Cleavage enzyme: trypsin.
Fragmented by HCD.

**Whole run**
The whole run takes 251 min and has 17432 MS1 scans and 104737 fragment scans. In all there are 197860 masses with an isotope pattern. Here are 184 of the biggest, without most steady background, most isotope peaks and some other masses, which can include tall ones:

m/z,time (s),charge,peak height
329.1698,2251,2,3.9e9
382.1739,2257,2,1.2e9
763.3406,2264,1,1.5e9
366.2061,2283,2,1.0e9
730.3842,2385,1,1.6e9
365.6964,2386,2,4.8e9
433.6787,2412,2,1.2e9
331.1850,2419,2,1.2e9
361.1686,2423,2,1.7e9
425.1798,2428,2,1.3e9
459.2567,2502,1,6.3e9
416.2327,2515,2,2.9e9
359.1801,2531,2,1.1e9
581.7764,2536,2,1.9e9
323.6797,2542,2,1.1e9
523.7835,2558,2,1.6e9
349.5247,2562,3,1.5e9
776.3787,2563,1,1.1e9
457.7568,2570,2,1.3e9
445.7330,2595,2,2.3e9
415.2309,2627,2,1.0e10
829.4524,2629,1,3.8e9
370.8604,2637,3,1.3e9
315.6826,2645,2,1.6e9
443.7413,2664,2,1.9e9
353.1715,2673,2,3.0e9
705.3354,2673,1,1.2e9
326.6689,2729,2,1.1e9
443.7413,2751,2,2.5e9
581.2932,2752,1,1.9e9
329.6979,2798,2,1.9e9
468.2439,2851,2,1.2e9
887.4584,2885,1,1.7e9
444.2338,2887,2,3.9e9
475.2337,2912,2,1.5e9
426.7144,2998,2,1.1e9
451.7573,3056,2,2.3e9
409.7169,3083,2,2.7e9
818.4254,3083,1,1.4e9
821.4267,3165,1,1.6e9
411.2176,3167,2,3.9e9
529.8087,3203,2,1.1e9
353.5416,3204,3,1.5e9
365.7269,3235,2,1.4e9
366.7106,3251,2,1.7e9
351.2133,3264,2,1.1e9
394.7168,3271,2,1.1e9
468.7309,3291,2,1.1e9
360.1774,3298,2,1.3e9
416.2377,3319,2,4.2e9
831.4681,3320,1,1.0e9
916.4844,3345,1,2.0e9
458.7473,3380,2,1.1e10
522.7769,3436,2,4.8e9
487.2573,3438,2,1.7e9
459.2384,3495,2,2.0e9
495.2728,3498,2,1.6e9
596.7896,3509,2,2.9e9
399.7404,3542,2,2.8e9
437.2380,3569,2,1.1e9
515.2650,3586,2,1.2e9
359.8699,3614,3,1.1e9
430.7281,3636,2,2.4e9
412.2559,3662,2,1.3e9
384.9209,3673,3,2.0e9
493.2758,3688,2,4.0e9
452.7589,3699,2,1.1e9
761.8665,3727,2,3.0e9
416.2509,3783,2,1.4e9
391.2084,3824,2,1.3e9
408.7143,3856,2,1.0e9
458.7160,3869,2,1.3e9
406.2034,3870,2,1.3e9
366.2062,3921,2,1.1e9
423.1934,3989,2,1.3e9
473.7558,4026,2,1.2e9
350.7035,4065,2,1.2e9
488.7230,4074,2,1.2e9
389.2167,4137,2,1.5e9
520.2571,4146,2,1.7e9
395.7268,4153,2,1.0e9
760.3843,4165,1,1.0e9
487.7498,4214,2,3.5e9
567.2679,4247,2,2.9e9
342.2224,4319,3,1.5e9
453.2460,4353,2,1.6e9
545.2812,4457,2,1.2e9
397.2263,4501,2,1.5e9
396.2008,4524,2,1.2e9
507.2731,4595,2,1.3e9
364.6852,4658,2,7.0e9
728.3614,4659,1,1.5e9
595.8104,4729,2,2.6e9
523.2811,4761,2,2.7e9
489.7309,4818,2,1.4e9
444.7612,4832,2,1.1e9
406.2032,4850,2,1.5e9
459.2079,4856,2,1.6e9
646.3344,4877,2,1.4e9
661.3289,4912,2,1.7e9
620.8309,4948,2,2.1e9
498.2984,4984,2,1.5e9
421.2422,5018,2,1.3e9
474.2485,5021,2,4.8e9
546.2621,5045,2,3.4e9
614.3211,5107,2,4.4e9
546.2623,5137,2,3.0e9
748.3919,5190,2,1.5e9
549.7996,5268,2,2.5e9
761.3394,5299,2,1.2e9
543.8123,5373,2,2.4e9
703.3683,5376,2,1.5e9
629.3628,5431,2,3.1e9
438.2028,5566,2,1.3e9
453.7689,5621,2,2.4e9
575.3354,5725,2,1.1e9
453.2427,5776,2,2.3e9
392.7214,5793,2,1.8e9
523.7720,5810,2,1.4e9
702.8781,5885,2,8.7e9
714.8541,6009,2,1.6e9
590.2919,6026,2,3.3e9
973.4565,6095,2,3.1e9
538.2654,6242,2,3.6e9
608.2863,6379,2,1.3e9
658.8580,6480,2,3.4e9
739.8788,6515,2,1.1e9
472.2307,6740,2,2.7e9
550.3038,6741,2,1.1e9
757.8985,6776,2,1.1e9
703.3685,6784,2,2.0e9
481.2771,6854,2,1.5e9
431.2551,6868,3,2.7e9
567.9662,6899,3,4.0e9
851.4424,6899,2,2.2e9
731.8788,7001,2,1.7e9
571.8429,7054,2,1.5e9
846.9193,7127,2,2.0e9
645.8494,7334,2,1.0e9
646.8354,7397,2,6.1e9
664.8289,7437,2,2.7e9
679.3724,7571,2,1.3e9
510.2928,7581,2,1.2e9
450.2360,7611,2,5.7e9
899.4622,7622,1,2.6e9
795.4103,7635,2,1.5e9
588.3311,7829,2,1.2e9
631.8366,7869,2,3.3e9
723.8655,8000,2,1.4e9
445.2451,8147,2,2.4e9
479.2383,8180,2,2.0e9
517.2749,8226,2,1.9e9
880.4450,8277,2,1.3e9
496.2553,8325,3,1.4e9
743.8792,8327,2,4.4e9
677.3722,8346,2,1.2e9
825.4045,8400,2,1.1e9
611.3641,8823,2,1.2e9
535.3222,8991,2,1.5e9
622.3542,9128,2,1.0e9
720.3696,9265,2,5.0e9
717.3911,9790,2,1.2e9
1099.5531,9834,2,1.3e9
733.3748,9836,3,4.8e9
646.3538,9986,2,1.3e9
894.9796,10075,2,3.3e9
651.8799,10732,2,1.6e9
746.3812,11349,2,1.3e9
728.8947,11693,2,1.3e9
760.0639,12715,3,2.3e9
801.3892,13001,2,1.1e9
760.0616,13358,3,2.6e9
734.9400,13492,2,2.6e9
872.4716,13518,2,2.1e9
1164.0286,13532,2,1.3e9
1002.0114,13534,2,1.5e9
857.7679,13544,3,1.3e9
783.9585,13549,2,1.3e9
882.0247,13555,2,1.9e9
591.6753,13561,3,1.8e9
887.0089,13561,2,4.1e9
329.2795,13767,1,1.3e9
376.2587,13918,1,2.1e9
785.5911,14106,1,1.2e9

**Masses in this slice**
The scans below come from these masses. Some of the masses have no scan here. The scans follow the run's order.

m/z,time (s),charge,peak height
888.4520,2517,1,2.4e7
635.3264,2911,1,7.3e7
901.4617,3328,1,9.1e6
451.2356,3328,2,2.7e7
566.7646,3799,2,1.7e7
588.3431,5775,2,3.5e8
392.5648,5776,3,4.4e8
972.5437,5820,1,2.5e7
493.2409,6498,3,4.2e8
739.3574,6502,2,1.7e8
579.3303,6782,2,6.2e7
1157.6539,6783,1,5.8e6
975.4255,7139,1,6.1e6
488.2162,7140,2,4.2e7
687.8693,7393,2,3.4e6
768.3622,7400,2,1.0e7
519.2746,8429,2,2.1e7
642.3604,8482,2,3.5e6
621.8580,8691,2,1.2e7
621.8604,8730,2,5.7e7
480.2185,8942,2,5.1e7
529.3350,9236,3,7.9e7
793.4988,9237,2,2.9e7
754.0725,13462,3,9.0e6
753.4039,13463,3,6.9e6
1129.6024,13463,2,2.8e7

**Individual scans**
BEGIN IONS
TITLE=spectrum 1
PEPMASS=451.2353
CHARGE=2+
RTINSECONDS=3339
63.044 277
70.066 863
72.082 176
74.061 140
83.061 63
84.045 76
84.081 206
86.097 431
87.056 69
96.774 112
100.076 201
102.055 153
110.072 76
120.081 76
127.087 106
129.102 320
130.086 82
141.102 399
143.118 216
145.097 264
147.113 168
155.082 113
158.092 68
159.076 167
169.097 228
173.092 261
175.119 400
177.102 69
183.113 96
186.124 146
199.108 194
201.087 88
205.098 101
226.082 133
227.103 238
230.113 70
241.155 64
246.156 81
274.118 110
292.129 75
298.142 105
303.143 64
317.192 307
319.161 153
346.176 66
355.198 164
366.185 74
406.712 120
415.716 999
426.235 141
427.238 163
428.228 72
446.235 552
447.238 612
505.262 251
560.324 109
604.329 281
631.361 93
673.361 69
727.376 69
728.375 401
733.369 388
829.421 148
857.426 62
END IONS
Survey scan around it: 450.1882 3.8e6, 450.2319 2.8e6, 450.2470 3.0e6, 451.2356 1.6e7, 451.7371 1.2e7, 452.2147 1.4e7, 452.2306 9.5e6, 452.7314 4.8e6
Possible identities:
1) APEVSVGDK, confident
Identified fragments: {"y1": 147.113, "y3": 319.161, "y5": 505.262, "y6": 604.329, "y7": 733.369, "y8^2": 415.716, "b2": 169.097, "b3": 298.142, "y1-18": 129.102, "y1-17": 130.086, "y8-18^2": 406.712, "a2": 141.102, "P immonium": 70.066, "V immonium": 72.082, "E-18 immonium": 84.045, "K-17 immonium": 84.081, "E immonium": 102.055}

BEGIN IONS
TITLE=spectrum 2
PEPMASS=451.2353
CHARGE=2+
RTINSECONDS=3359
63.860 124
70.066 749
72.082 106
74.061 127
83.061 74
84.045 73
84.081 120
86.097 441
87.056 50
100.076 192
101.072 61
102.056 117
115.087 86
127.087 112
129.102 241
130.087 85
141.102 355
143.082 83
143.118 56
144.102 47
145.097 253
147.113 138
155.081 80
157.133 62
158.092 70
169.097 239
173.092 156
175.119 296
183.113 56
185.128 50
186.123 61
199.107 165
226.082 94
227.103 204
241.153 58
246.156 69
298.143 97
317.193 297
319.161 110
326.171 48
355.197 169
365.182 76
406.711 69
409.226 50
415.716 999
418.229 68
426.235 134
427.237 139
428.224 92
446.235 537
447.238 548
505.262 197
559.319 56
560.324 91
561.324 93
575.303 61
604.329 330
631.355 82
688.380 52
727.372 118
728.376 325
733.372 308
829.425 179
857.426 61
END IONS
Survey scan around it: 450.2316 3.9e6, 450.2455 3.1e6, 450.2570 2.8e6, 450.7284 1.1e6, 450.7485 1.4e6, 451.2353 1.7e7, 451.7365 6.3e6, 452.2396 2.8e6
The same precursor as scan 1 and at about the same time. Recurring here: that scan's b2, b3, y1, y3, y5, y6, y7 and y8^2.
Possible identities:
1) APEVSVGDK, confident
Identified fragments: {"y1": 147.113, "y3": 319.161, "y4": 418.229, "y5": 505.262, "y6": 604.329, "y7": 733.372, "y8^2": 415.716, "b2": 169.097, "b3": 298.143, "y1-18": 129.102, "y1-17": 130.087, "y8-18^2": 406.711, "a2": 141.102, "int(PEV)": 326.171, "P immonium": 70.066, "V immonium": 72.082, "E-18 immonium": 84.045, "K-17 immonium": 84.081, "E immonium": 102.056}

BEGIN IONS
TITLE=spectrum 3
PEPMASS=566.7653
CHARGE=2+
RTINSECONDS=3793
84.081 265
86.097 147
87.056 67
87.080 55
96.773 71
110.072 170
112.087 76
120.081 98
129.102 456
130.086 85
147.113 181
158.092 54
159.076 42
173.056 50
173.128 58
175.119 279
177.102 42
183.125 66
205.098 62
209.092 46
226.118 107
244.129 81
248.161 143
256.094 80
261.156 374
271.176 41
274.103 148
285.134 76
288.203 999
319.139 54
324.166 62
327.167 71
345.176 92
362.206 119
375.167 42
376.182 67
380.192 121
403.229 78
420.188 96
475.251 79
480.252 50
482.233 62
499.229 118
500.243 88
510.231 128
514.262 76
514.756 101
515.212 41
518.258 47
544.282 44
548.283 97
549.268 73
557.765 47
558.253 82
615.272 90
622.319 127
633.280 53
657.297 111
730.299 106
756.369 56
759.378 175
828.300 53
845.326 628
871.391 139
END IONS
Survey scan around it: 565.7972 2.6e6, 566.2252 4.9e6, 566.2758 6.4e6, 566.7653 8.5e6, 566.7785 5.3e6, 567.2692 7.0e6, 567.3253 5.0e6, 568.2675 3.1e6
Possible identities:
1) RDLDDDDLR, confident
Identified fragments: {"y1": 175.119, "y2": 288.203, "y3": 403.229, "y4": 518.258, "y5": 633.280, "b4": 500.243, "b5": 615.272, "b6": 730.299, "b7": 845.326, "y1-17": 158.092, "y2-17": 271.176, "b4-18": 482.233, "b7-17": 828.300, "precursor-18^2": 557.765, "precursor-17^2": 558.253, "L/I immonium": 86.097, "R-17 immonium": 112.087}

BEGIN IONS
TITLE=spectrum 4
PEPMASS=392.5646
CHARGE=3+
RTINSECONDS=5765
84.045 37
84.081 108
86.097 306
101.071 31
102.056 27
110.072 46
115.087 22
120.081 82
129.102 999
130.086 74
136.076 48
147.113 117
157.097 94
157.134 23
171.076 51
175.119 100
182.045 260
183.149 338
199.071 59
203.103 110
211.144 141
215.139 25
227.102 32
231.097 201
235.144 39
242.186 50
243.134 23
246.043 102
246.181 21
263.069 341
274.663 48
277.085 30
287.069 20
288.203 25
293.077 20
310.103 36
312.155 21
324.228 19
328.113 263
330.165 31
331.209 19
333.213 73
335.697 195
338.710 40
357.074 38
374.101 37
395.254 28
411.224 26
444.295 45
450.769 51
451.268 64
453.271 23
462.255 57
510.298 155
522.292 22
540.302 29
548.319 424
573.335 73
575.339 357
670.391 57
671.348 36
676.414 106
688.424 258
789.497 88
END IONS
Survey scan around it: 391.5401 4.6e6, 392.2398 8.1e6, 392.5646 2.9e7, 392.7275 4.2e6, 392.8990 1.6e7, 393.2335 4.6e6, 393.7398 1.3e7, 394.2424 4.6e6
Possible identities:
1) GVTEIKPYLR, confident
Identified fragments: {"y1": 175.119, "y2": 288.203, "y3": 451.268, "y4": 548.319, "y4^2": 274.663, "y5": 676.414, "y5^2": 338.710, "y6": 789.497, "y6^2": 395.254, "y8^2": 510.298, "b2": 157.097, "y7-18^2": 450.769, "a2": 129.102, "int(VTE-18)": 312.155, "int(VTE)": 330.165, "E-18 immonium": 84.045, "K-17 immonium": 84.081, "L/I immonium": 86.097, "E immonium": 102.056, "Y immonium": 136.076}

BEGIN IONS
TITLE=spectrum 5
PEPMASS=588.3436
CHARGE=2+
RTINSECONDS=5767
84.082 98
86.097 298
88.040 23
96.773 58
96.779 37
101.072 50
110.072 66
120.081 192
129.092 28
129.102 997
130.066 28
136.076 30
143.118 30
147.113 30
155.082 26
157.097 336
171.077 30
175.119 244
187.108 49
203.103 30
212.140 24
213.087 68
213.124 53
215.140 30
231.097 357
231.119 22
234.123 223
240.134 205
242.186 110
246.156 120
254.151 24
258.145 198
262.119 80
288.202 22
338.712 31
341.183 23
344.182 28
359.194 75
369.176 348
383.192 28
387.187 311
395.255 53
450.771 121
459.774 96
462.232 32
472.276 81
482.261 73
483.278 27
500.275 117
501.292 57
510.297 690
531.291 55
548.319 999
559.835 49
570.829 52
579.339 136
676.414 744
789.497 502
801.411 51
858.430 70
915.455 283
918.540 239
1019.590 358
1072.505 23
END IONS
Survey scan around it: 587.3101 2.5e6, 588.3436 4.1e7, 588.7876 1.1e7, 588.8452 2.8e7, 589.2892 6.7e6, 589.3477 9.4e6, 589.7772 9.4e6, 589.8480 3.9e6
The same neutral mass as scan 4, at another charge and at about the same time. The peaks in common include that scan's y1, y2, y4, y5, y5^2, y6, y6^2 and y8^2.
Possible identities:
1) GVTEIKPYLR, confident
Identified fragments: {"y1": 175.119, "y2": 288.202, "y4": 548.319, "y5": 676.414, "y5^2": 338.712, "y6": 789.497, "y6^2": 395.255, "y7": 918.540, "y7^2": 459.774, "y8": 1019.590, "y8^2": 510.297, "y9^2": 559.835, "b2": 157.097, "b3": 258.145, "b4": 387.187, "b5": 500.275, "b9^2": 501.292, "y4-17": 531.291, "y7-18^2": 450.771, "b3-18": 240.134, "b4-18": 369.176, "b5-18": 482.261, "a2": 129.102, "a4": 359.194, "a5": 472.276, "precursor-18^2": 579.339, "int(TE-28)": 203.103, "int(TE-18)": 213.087, "int(TE)": 231.097, "int(IK)": 242.186, "int(TEI)": 344.182, "K-17 immonium": 84.082, "L/I immonium": 86.097, "Y immonium": 136.076}

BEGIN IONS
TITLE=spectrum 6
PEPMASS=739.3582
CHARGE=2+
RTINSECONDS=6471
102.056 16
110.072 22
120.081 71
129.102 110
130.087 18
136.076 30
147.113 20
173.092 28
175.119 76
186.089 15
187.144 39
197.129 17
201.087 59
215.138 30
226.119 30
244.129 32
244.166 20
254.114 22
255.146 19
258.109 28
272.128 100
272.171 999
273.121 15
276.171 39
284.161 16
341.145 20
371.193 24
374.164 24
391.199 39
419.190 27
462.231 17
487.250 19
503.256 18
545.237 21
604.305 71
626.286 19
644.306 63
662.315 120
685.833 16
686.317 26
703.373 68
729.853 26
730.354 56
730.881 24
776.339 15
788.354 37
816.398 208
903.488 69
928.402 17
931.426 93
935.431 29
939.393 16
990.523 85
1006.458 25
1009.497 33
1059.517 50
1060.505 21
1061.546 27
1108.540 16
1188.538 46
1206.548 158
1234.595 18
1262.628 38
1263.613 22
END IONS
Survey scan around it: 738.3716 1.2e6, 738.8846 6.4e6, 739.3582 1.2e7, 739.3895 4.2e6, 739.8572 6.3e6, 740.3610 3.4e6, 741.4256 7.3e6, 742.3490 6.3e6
Possible identities:
1) EAAFKDPANFDPR, confident
Identified fragments: {"y1": 175.119, "y2": 272.171, "y7": 816.398, "y8": 931.426, "y9": 1059.517, "b2": 201.087, "b3": 272.128, "b4": 419.190, "b6": 662.315, "b11": 1206.548, "y2-17": 255.146, "b3-18": 254.114, "b6-18": 644.306, "b11-18": 1188.538, "a1": 102.056, "a2": 173.092, "a3": 244.129, "a4": 391.199, "precursor-18^2": 730.354, "int(AN)": 186.089, "int(FK)": 276.171, "int(AFKD)": 462.231, "int(PANFD)": 545.237, "F immonium": 120.081, "y9 isotope": 1060.505}

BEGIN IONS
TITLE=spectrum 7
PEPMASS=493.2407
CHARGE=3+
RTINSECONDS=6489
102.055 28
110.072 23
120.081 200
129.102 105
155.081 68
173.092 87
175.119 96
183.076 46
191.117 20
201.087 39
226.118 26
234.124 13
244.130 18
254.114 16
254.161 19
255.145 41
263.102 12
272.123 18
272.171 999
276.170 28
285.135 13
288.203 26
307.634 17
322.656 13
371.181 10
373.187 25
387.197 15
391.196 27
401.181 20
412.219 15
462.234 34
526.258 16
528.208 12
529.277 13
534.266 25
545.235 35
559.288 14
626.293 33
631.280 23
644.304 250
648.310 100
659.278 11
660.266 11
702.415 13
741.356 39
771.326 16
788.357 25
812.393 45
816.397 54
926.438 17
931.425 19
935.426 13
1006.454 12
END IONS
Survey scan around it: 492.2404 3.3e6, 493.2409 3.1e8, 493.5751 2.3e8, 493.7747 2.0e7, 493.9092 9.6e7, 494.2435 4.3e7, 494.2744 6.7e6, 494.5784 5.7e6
The same neutral mass as scan 6, at another charge and at about the same time. Shared peaks include scan 6's b2, b3, y1, y2, y7 and y8.
Possible identities:
1) EAAFKDPANFDPR, confident
Identified fragments: {"y1": 175.119, "y2": 272.171, "y3": 387.197, "y4": 534.266, "y5": 648.310, "y7": 816.397, "y8": 931.425, "b2": 201.087, "b3": 272.123, "y2-18": 254.161, "y2-17": 255.145, "y5-17": 631.280, "b2-18": 183.076, "b3-18": 254.114, "b4-18": 401.181, "b5-18": 529.277, "b6-18": 644.304, "b6-18^2": 322.656, "b7-18": 741.356, "b7-18^2": 371.181, "b8-18": 812.393, "b9-18": 926.438, "a1": 102.055, "a2": 173.092, "a3": 244.130, "int(FD)": 263.102, "int(FK)": 276.170, "int(FKD)": 391.196, "int(KDPA)": 412.219, "int(AFKD)": 462.234, "int(PANFD)": 545.235, "F immonium": 120.081}

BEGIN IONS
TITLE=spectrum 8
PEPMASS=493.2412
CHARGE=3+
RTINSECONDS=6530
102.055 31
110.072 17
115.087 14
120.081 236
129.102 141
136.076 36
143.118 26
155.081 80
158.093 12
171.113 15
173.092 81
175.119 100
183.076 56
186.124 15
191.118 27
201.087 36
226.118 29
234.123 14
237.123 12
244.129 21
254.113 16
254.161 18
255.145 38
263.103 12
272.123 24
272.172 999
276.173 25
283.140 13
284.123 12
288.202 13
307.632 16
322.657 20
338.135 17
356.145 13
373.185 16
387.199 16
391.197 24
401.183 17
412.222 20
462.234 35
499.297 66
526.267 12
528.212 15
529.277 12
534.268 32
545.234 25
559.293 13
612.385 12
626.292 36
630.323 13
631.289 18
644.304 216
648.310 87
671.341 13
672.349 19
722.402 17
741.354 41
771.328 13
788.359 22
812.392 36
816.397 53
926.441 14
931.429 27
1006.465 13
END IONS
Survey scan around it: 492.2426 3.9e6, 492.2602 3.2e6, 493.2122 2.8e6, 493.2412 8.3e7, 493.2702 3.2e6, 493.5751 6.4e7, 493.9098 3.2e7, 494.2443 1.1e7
The same neutral mass as scan 6, at another charge. Recurring here: scan 6's b2, b3, y1, y2, y7 and y8.
Possible identities:
1) EAAFKDPANFDPR, confident
Identified fragments: {"y1": 175.119, "y2": 272.172, "y3": 387.199, "y4": 534.268, "y5": 648.310, "y7": 816.397, "y8": 931.429, "b2": 201.087, "b3": 272.123, "y1-17": 158.093, "y2-18": 254.161, "y2-17": 255.145, "y5-17": 631.289, "b2-18": 183.076, "b3-18": 254.113, "b4-18": 401.183, "b5-18": 529.277, "b6-18": 644.304, "b6-18^2": 322.657, "b7-18": 741.354, "b8-18": 812.392, "b9-18": 926.441, "a1": 102.055, "a2": 173.092, "a3": 244.129, "int(FD)": 263.103, "int(FK)": 276.173, "int(PAN)": 283.140, "int(DPA)": 284.123, "int(FKD)": 391.197, "int(KDPA)": 412.222, "int(AFKD)": 462.234, "int(PANFD)": 545.234, "F immonium": 120.081}

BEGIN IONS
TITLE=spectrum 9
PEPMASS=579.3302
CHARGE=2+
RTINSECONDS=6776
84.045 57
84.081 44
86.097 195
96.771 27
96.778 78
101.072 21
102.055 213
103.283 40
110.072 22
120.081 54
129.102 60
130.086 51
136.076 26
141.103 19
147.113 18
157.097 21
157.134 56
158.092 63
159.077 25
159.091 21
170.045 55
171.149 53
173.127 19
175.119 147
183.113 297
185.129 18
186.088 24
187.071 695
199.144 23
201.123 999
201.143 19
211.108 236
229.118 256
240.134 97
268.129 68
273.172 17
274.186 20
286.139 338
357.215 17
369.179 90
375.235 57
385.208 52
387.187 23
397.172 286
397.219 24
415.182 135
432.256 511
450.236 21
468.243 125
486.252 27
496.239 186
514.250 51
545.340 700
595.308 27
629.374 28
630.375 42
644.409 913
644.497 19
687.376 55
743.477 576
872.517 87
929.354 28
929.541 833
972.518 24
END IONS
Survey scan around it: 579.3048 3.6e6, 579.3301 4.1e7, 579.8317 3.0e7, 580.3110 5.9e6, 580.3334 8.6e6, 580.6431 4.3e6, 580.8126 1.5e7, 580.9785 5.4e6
Possible identities:
1) EVGEVVLGTVR, confident
Identified fragments: {"y1": 175.119, "y2": 274.186, "y3": 375.235, "y4": 432.256, "y5": 545.340, "y5^2": 273.172, "y6": 644.409, "y7": 743.477, "y8": 872.517, "y9": 929.541, "b2": 229.118, "b3": 286.139, "b4": 415.182, "b5": 514.250, "y1-17": 158.092, "b2-18": 211.108, "b3-18": 268.129, "b4-18": 397.172, "b5-18": 496.239, "b6-18": 595.308, "a1": 102.055, "a2": 201.123, "a4": 387.187, "a5": 486.252, "int(VG-28)": 129.102, "int(VG)": 157.097, "int(GT)": 159.077, "int(VV-28)": 171.149, "int(GE)": 187.071, "int(VV)": 199.144, "int(VGEV)": 385.208, "E-18 immonium": 84.045, "L/I immonium": 86.097}

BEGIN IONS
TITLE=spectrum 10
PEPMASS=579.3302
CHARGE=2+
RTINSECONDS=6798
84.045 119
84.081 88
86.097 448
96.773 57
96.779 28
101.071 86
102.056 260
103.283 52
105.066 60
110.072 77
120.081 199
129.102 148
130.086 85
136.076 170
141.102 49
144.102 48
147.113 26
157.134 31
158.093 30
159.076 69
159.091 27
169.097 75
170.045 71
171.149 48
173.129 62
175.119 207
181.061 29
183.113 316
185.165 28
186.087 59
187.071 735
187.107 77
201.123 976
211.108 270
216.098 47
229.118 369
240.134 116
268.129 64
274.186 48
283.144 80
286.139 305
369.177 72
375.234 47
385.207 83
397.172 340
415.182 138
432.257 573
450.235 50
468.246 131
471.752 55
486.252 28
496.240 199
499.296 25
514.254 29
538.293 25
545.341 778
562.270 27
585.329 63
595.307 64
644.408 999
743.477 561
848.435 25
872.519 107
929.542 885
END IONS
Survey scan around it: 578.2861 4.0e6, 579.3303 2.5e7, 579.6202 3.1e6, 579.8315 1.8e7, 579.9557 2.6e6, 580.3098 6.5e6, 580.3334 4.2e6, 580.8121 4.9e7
The same precursor as scan 9 and at about the same time. Shared peaks include scan 9's y2, y3, y4, y5, y6, y7, y8 and y9.
Possible identities:
1) EVGEVVLGTVR, confident
Identified fragments: {"y1": 175.119, "y2": 274.186, "y3": 375.234, "y4": 432.257, "y5": 545.341, "y6": 644.408, "y7": 743.477, "y8": 872.519, "y9": 929.542, "b2": 229.118, "b3": 286.139, "b4": 415.182, "b5": 514.254, "y1-17": 158.093, "b2-18": 211.108, "b3-18": 268.129, "b4-18": 397.172, "b5-18": 496.240, "b6-18": 595.307, "a1": 102.056, "a2": 201.123, "a5": 486.252, "int(GT)": 159.076, "int(GE)": 187.071, "int(VGEV)": 385.207, "E-18 immonium": 84.045, "L/I immonium": 86.097}

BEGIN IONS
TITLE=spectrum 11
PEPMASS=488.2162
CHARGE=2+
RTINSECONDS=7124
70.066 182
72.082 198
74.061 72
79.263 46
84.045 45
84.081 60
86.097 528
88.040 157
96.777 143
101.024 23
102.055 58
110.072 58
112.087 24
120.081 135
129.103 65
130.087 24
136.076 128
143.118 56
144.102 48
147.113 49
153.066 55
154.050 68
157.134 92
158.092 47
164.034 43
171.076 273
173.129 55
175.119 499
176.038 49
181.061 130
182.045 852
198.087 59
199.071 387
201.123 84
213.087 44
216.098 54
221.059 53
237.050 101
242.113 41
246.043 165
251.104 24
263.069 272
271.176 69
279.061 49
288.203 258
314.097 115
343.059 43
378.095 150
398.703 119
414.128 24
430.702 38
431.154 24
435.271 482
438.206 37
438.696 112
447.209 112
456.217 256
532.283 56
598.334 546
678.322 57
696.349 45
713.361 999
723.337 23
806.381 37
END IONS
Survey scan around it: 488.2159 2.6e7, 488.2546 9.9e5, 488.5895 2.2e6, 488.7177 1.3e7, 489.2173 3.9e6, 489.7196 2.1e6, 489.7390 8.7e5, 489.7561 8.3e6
Possible identities:
1) DM[Oxidation]DYFLR, confident
Identified fragments: {"y1": 175.119, "y2": 288.203, "y3": 435.271, "y4": 598.334, "y5": 713.361, "y6^2": 430.702, "b2": 263.069, "b3": 378.095, "y1-17": 158.092, "y2-17": 271.176, "y6-64^2": 398.703, "b2-64": 199.071, "b3-64": 314.097, "a1": 88.040, "precursor-64^2": 456.217, "L/I immonium": 86.097, "R-17 immonium": 112.087, "F immonium": 120.081, "Y immonium": 136.076}

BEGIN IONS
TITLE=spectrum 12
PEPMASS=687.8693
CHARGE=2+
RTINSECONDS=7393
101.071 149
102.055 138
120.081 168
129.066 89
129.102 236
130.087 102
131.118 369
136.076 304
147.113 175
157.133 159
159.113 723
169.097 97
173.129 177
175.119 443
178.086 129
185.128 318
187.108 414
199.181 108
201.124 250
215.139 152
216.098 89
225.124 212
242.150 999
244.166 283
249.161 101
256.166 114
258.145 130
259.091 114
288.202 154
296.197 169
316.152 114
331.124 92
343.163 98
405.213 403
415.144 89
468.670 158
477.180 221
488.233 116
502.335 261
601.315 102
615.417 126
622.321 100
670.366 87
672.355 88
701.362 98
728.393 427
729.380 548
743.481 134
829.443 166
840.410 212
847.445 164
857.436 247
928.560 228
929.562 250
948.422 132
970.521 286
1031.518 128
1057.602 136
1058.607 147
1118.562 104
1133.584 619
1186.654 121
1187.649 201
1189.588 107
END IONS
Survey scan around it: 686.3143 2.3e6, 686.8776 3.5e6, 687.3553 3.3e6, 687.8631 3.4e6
Possible identities:
1) LQYLQGAIDEPK, confident
Identified fragments: {"y1": 147.113, "y2": 244.166, "y4": 488.233, "y5": 601.315, "y6": 672.355, "y7": 729.380, "y8": 857.436, "y9": 970.521, "y10": 1133.584, "b2": 242.150, "b3": 405.213, "y1-18": 129.102, "y1-17": 130.087, "y8-17": 840.410, "y11-18^2": 622.321, "b2-17": 225.124, "Q immonium": 101.071, "E immonium": 102.055, "Y immonium": 136.076}

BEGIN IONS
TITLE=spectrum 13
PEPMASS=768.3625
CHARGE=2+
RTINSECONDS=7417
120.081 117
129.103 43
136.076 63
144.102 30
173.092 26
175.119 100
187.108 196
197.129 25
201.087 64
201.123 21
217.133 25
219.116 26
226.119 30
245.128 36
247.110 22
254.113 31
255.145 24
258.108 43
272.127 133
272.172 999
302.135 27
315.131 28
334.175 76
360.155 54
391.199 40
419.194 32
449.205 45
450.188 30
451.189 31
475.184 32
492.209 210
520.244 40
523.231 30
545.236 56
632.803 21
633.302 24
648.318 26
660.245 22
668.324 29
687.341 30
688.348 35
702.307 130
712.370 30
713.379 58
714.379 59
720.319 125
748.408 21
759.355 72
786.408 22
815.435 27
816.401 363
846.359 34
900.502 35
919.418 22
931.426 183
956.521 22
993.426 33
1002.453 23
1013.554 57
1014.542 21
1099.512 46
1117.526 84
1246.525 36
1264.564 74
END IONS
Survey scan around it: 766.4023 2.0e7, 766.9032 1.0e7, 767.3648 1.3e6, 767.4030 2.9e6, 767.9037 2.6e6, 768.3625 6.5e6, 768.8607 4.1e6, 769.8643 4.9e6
Compared with scan 6, the neutral mass is about 58.01 Da heavier. Shared peaks include scan 6's b2, b3, b4, y1, y2, y7 and y8. Moved by the same mass: that scan's b6 to 720.319, y9 to 1117.526.
Possible identities:
1) EAAFK[Carboxymethyl]DPANFDPR, leaning
Identified fragments: {"y1": 175.119, "y2": 272.172, "y5": 648.318, "y7": 816.401, "y8": 931.426, "y9": 1117.526, "y10^2": 632.803, "y11^2": 668.324, "b2": 201.087, "b3": 272.127, "b4": 419.194, "b6": 720.319, "b9": 1002.453, "y2-17": 255.145, "y9-18": 1099.512, "b3-18": 254.113, "b6-18": 702.307, "b11-18": 1246.525, "a2": 173.092, "a4": 391.199, "precursor-18^2": 759.355, "int(AF)": 219.116, "int(K[Carboxymethyl]D)": 302.135, "int(FK[Carboxymethyl])": 334.175, "int(FDP)": 360.155, "int(FK[Carboxymethyl]D)": 449.205, "int(AFK[Carboxymethyl]D)": 520.244, "int(PANFD)": 545.236, "F immonium": 120.081, "y10^2 isotope": 633.302}

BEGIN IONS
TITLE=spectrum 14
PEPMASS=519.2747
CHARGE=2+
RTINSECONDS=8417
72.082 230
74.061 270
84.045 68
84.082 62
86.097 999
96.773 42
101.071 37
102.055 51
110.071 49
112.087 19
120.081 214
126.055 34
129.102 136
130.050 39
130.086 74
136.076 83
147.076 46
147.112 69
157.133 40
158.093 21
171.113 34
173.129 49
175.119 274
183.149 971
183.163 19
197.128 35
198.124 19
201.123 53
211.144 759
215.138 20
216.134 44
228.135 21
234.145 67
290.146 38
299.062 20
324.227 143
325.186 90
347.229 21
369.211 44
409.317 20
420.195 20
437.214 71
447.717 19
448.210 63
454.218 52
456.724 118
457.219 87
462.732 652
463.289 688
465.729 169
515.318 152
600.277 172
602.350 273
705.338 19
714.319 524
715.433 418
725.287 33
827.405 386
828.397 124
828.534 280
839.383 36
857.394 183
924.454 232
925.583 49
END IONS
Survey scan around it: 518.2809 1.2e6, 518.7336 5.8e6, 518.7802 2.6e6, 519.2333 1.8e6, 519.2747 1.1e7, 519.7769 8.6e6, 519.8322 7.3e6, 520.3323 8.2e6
Possible identities:
1) LPLNYFDR, confident
Identified fragments: {"y1": 175.119, "y2": 290.146, "y3": 437.214, "y4": 600.277, "y5": 714.319, "y6": 827.405, "y7": 924.454, "y7^2": 462.732, "b2": 211.144, "b3": 324.227, "y1-17": 158.093, "y7-17^2": 454.218, "a2": 183.149, "int(LN)": 228.135, "int(PLN)": 325.186, "L/I immonium": 86.097, "R-17 immonium": 112.087, "F immonium": 120.081, "Y immonium": 136.076, "y6 isotope": 828.397}

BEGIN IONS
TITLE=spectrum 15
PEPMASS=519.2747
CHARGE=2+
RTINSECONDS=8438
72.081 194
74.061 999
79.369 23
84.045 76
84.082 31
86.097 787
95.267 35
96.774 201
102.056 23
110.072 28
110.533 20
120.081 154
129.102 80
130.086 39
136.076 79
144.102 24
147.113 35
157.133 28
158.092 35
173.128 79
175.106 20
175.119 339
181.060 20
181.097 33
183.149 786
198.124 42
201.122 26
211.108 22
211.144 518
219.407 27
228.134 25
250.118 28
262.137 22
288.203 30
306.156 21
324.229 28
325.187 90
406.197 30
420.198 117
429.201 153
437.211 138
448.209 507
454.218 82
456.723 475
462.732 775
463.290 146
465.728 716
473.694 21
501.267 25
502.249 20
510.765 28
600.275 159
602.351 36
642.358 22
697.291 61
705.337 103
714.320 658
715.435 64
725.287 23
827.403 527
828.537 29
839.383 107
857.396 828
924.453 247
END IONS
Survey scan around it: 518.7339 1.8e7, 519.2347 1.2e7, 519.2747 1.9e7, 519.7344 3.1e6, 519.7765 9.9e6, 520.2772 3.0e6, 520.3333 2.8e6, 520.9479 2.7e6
Same precursor as scan 14 and at about the same time. Shared peaks include that scan's b3, y1, y3, y4, y5, y6, y7 and y7^2.
Possible identities:
1) LPLNYFDR, confident
Identified fragments: {"y1": 175.119, "y3": 437.211, "y4": 600.275, "y5": 714.320, "y6": 827.403, "y7": 924.453, "y7^2": 462.732, "b2": 211.144, "b3": 324.229, "y1-17": 158.092, "y5-17": 697.291, "y7-17^2": 454.218, "a2": 183.149, "precursor-17^2": 510.765, "int(LN)": 228.134, "int(PLN)": 325.187, "L/I immonium": 86.097, "F immonium": 120.081, "Y immonium": 136.076}

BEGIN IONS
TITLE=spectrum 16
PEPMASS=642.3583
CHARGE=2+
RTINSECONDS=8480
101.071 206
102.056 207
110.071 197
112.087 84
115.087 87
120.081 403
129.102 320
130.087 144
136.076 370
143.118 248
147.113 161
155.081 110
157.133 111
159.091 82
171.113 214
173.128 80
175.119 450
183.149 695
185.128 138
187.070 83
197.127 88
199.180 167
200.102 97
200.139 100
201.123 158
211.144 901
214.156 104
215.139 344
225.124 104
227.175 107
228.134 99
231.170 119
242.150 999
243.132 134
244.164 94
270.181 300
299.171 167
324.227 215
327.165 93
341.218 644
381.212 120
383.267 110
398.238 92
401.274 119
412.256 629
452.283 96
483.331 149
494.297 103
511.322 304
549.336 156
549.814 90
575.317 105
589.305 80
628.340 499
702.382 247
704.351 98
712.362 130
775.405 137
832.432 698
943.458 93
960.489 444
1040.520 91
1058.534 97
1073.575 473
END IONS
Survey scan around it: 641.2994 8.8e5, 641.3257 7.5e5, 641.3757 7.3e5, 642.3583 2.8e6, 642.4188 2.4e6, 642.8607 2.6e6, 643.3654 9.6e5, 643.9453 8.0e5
Possible identities:
1) PLLQGFPTTGPR, confident
Identified fragments: {"y1": 175.119, "y6": 628.340, "y7": 775.405, "y8": 832.432, "y9": 960.489, "y10": 1073.575, "b2": 211.144, "b3": 324.227, "b4": 452.283, "y9-17": 943.458, "a2": 183.149, "int(LQG)": 299.171, "int(LLQG)": 412.256, "Q immonium": 101.071, "R-17 immonium": 112.087, "F immonium": 120.081}

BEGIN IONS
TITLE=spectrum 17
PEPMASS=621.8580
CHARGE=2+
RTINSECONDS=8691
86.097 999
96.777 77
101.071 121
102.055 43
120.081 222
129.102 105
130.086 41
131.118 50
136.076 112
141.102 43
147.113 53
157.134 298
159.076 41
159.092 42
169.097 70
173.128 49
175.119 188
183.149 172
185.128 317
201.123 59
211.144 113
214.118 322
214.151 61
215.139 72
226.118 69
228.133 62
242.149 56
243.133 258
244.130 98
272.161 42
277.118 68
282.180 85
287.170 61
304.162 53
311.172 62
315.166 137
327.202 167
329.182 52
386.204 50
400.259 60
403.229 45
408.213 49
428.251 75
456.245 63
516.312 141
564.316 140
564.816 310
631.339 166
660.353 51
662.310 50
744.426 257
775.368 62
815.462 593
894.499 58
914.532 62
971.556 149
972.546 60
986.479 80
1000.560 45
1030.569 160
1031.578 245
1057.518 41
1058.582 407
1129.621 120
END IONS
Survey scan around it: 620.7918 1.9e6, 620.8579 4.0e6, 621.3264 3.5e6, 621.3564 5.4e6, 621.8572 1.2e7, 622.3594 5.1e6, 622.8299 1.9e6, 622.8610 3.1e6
Possible identities:
1) IASGVALDLVER, confident
Identified fragments: {"y1": 175.119, "y2": 304.162, "y3": 403.229, "y4": 516.312, "y5": 631.339, "y6": 744.426, "y7": 815.462, "y8": 914.532, "y9": 971.556, "y10": 1058.582, "y11": 1129.621, "b2": 185.128, "b3": 272.161, "b4": 329.182, "b5": 428.251, "y3-17": 386.204, "b4-18": 311.172, "a2": 157.134, "a5": 400.259, "int(AS)": 159.076, "int(SGV-18)": 226.118, "int(GVA)": 228.133, "int(SGV)": 244.130, "int(ASGV)": 315.166, "L/I immonium": 86.097, "E immonium": 102.055, "y9 isotope": 972.546}

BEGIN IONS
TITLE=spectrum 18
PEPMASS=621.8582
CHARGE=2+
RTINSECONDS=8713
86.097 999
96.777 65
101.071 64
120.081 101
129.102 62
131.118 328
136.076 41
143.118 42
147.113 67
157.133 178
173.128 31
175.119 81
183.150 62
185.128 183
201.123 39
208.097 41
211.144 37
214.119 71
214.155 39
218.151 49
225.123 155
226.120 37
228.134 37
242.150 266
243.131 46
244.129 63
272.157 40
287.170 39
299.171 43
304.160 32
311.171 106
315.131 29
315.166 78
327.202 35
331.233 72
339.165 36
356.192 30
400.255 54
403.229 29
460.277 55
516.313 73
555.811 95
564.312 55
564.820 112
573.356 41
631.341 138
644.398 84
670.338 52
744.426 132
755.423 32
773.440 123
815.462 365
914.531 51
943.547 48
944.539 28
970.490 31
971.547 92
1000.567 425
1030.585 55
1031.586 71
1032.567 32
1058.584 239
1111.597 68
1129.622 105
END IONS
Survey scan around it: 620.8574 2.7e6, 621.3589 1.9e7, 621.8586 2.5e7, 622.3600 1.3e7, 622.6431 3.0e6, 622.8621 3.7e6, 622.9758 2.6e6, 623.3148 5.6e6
Same precursor as scan 17 and at about the same time. Recurring here: scan 17's y4, y5, y6, y7, y8, y9, y10 and y11.
Possible identities:
1) IASGVALDLVER, confident
Identified fragments: {"y1": 175.119, "y2": 304.160, "y3": 403.229, "y4": 516.313, "y5": 631.341, "y6": 744.426, "y7": 815.462, "y8": 914.531, "y9": 971.547, "y10": 1058.584, "y11": 1129.622, "b2": 185.128, "b3": 272.157, "b4-18": 311.171, "a2": 157.133, "int(SGV-18)": 226.120, "int(GVA)": 228.134, "int(SGV)": 244.129, "int(ASGV)": 315.166, "L/I immonium": 86.097}

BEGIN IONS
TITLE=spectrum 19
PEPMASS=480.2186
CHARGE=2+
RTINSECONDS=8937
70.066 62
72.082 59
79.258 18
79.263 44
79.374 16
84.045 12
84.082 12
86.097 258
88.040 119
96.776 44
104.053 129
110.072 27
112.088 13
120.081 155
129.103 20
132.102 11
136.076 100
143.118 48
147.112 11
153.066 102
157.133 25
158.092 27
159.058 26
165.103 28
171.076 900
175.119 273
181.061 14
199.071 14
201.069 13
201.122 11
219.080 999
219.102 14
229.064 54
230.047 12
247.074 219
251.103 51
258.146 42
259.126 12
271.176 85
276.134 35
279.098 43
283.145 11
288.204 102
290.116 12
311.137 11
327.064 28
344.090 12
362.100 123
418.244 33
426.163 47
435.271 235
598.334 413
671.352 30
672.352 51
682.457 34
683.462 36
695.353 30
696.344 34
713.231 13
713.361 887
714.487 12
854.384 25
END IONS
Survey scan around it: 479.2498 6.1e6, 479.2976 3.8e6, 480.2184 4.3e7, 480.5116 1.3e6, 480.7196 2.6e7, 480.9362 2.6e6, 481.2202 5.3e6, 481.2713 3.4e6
Against scan 11, the neutral mass is about 16.00 Da lighter. Recurring here: that scan's y1, y2, y3, y4 and y5. Shifted by that mass: that scan's b2 to 247.074, b3 to 362.100.
Possible identities:
1) DMDYFLR, confident
Identified fragments: {"y1": 175.119, "y2": 288.204, "y3": 435.271, "y4": 598.334, "y5": 713.361, "b2": 247.074, "b3": 362.100, "y1-17": 158.092, "y2-17": 271.176, "y3-17": 418.244, "y5-18": 695.353, "b2-18": 229.064, "b3-18": 344.090, "a1": 88.040, "a2": 219.080, "int(DY-28)": 251.103, "int(DY)": 279.098, "int(YF-28)": 283.145, "int(YF)": 311.137, "int(DYF)": 426.163, "L/I immonium": 86.097, "M immonium": 104.053, "R-17 immonium": 112.088, "F immonium": 120.081, "Y immonium": 136.076}

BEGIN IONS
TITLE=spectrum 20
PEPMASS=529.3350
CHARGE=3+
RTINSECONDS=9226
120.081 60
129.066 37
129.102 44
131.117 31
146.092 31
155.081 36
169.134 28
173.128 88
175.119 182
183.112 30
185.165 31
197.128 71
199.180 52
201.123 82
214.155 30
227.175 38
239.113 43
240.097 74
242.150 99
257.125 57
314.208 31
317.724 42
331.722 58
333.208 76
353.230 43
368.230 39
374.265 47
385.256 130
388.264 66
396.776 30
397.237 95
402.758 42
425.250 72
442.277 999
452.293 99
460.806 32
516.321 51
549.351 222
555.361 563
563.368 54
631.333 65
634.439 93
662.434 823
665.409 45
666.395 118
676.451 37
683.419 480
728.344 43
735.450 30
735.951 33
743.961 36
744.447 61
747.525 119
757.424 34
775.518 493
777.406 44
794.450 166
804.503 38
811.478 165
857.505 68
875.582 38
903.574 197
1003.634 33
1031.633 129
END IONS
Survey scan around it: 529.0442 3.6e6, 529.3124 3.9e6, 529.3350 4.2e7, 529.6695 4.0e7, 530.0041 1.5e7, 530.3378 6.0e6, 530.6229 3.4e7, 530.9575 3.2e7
Possible identities:
1) VPRPVLLQQIGPLR, confident
Identified fragments: {"y1": 175.119, "y3": 385.256, "y4": 442.277, "y5": 555.361, "y6": 683.419, "y7": 811.478, "y13^2": 743.961, "b2": 197.128, "b3": 353.230, "b5": 549.351, "b6": 662.434, "b6^2": 331.722, "b7": 775.518, "b7^2": 388.264, "b8": 903.574, "b8^2": 452.293, "b9": 1031.633, "b9^2": 516.321, "y3-17": 368.230, "y4-17": 425.250, "y6-17": 666.395, "y7-17": 794.450, "y13-17^2": 735.450, "a2": 169.134, "a6": 634.439, "a7": 747.525, "a8": 875.582, "a9": 1003.634, "int(GP)": 155.081, "int(LL-28)": 199.180, "int(LQ-28)": 214.155, "int(LL)": 227.175, "int(LQ)": 242.150, "int(QQ)": 257.125, "int(PRPVL)": 563.368, "int(PRPVLL)": 676.451, "y13-17^2 isotope": 735.951}

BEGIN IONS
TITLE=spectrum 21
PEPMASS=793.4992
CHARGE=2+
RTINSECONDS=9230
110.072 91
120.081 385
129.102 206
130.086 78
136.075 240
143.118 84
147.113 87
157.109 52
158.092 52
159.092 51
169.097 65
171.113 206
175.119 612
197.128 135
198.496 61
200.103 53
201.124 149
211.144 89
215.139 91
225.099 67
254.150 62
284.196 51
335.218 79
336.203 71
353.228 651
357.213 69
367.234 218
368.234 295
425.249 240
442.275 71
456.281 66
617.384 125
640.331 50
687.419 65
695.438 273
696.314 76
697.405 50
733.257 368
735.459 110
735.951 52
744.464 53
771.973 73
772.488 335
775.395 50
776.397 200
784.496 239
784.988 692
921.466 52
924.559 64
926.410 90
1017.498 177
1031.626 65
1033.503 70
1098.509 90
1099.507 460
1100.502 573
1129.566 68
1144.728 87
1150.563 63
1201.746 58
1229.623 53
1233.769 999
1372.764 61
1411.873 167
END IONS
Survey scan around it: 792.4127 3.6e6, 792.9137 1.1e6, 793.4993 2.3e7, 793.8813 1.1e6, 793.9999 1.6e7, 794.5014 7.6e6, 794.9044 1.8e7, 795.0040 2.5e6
The same neutral mass as scan 20, at another charge and at about the same time. Recurring here: scan 20's b2, b3, b9, y1 and y4.
Possible identities:
1) VPRPVLLQQIGPLR, confident
Identified fragments: {"y1": 175.119, "y4": 442.275, "y8": 924.559, "y11": 1233.769, "y11^2": 617.384, "y12^2": 695.438, "b2": 197.128, "b3": 353.228, "b9": 1031.626, "b10": 1144.728, "b11": 1201.746, "b13": 1411.873, "y1-18": 157.109, "y1-17": 158.092, "y3-17": 368.234, "y4-17": 425.249, "y13-17^2": 735.459, "b3-18": 335.218, "b3-17": 336.203, "precursor-18^2": 784.496, "precursor-17^2": 784.988, "int(IG-28)": 143.118, "int(IG)": 171.113, "int(PL)": 211.144, "y13-17^2 isotope": 735.951}

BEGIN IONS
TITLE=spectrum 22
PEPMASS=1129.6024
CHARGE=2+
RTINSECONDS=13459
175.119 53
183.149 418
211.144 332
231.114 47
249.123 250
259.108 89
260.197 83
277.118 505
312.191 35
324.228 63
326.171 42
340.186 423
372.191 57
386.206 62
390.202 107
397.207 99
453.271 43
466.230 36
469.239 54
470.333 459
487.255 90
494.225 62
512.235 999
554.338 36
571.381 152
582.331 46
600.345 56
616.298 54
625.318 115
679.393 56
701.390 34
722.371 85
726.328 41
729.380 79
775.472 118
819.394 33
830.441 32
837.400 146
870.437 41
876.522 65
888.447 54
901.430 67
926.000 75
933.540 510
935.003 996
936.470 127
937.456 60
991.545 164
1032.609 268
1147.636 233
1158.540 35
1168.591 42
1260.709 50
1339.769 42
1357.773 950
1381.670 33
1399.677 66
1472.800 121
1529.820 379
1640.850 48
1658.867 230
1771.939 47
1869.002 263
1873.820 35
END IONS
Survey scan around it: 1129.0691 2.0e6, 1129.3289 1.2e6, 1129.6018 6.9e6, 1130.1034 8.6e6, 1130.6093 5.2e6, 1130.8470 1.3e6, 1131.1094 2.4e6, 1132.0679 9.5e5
Possible identities:
1) EFLPIEGDPIDVGTGFTPLLK, confident
Identified fragments: {"y2": 260.197, "y4": 470.333, "y5": 571.381, "y7": 775.472, "y8": 876.522, "y9": 933.540, "y10": 1032.609, "y11": 1147.636, "y12": 1260.709, "y13": 1357.773, "y13^2": 679.393, "y14": 1472.800, "y15": 1529.820, "y16": 1658.867, "y17": 1771.939, "y18": 1869.002, "y18^2": 935.003, "y19^2": 991.545, "b2": 277.118, "b3": 390.202, "b4": 487.255, "b5": 600.345, "b6": 729.380, "b8": 901.430, "y13-18": 1339.769, "y16-18": 1640.850, "y18-18^2": 926.000, "b2-18": 259.108, "b3-18": 372.191, "b4-18": 469.239, "b5-18": 582.331, "a2": 249.123, "a6": 701.390, "int(LP-28)": 183.149, "int(LP)": 211.144, "int(TPL)": 312.191, "int(LPI)": 324.228, "int(DPI)": 326.171, "int(PIE)": 340.186, "int(PIEG)": 397.207, "int(LPIE)": 453.271, "int(PIEGD)": 512.235}

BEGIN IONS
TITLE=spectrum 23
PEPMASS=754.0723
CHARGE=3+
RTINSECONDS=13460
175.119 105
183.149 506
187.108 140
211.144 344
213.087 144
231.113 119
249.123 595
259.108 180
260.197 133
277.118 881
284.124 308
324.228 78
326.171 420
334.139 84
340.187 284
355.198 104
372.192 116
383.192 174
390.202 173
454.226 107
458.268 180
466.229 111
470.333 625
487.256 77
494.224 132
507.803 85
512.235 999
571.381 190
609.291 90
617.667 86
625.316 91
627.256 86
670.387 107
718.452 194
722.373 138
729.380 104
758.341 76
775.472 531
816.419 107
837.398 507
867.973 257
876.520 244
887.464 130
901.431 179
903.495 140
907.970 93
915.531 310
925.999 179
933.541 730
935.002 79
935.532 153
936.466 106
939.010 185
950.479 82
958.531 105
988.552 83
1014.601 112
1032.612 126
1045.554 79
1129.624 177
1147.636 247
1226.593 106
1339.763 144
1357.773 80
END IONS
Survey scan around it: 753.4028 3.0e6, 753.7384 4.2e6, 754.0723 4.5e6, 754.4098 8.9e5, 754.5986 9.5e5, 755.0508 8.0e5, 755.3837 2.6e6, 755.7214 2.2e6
Possible identities:
1) EFLPIEGDPIDVGTGFTPLLK isolated at M+2, confident
Identified fragments: {"y2": 260.197, "y4": 470.333, "y5": 571.381, "y6": 718.452, "y7": 775.472, "y8": 876.520, "y9": 933.541, "y10": 1032.612, "y11": 1147.636, "y13": 1357.773, "y18^2": 935.002, "b2": 277.118, "b3": 390.202, "b4": 487.256, "b6": 729.380, "b8": 901.431, "b11": 1226.593, "y9-18": 915.531, "y9-18^2": 458.268, "y10-18": 1014.601, "y10-18^2": 507.803, "y11-18": 1129.624, "y13-18": 1339.763, "y13-18^2": 670.387, "y18-18^2": 925.999, "b2-18": 259.108, "b3-18": 372.192, "a2": 249.123, "int(LP-28)": 183.149, "int(LP)": 211.144, "int(DP)": 213.087, "int(LPI)": 324.228, "int(DPI)": 326.171, "int(PIE)": 340.187, "int(GDPI)": 383.192, "int(PIEGD)": 512.235, "int(PIEGDP)": 609.291}

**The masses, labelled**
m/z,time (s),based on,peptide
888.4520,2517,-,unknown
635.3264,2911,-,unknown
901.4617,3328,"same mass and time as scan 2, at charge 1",APEVSVGDK
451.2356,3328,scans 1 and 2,APEVSVGDK
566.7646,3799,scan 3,RDLDDDDLR
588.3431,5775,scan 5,GVTEIKPYLR
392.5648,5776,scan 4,GVTEIKPYLR
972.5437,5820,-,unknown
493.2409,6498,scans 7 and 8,EAAFKDPANFDPR
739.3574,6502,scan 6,EAAFKDPANFDPR
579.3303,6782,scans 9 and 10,EVGEVVLGTVR
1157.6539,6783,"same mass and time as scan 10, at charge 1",EVGEVVLGTVR
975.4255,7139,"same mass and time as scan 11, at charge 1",DM[Oxidation]DYFLR
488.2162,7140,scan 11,DM[Oxidation]DYFLR
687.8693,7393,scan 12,LQYLQGAIDEPK
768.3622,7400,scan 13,EAAFK[Carboxymethyl]DPANFDPR (uncertain)
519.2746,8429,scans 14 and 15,LPLNYFDR
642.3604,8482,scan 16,PLLQGFPTTGPR
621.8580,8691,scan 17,IASGVALDLVER
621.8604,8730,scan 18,IASGVALDLVER
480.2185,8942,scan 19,DMDYFLR
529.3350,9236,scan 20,VPRPVLLQQIGPLR
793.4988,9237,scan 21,VPRPVLLQQIGPLR
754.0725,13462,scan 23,EFLPIEGDPIDVGTGFTPLLK isolated at M+2
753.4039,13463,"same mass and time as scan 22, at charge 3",EFLPIEGDPIDVGTGFTPLLK
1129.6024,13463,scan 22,EFLPIEGDPIDVGTGFTPLLK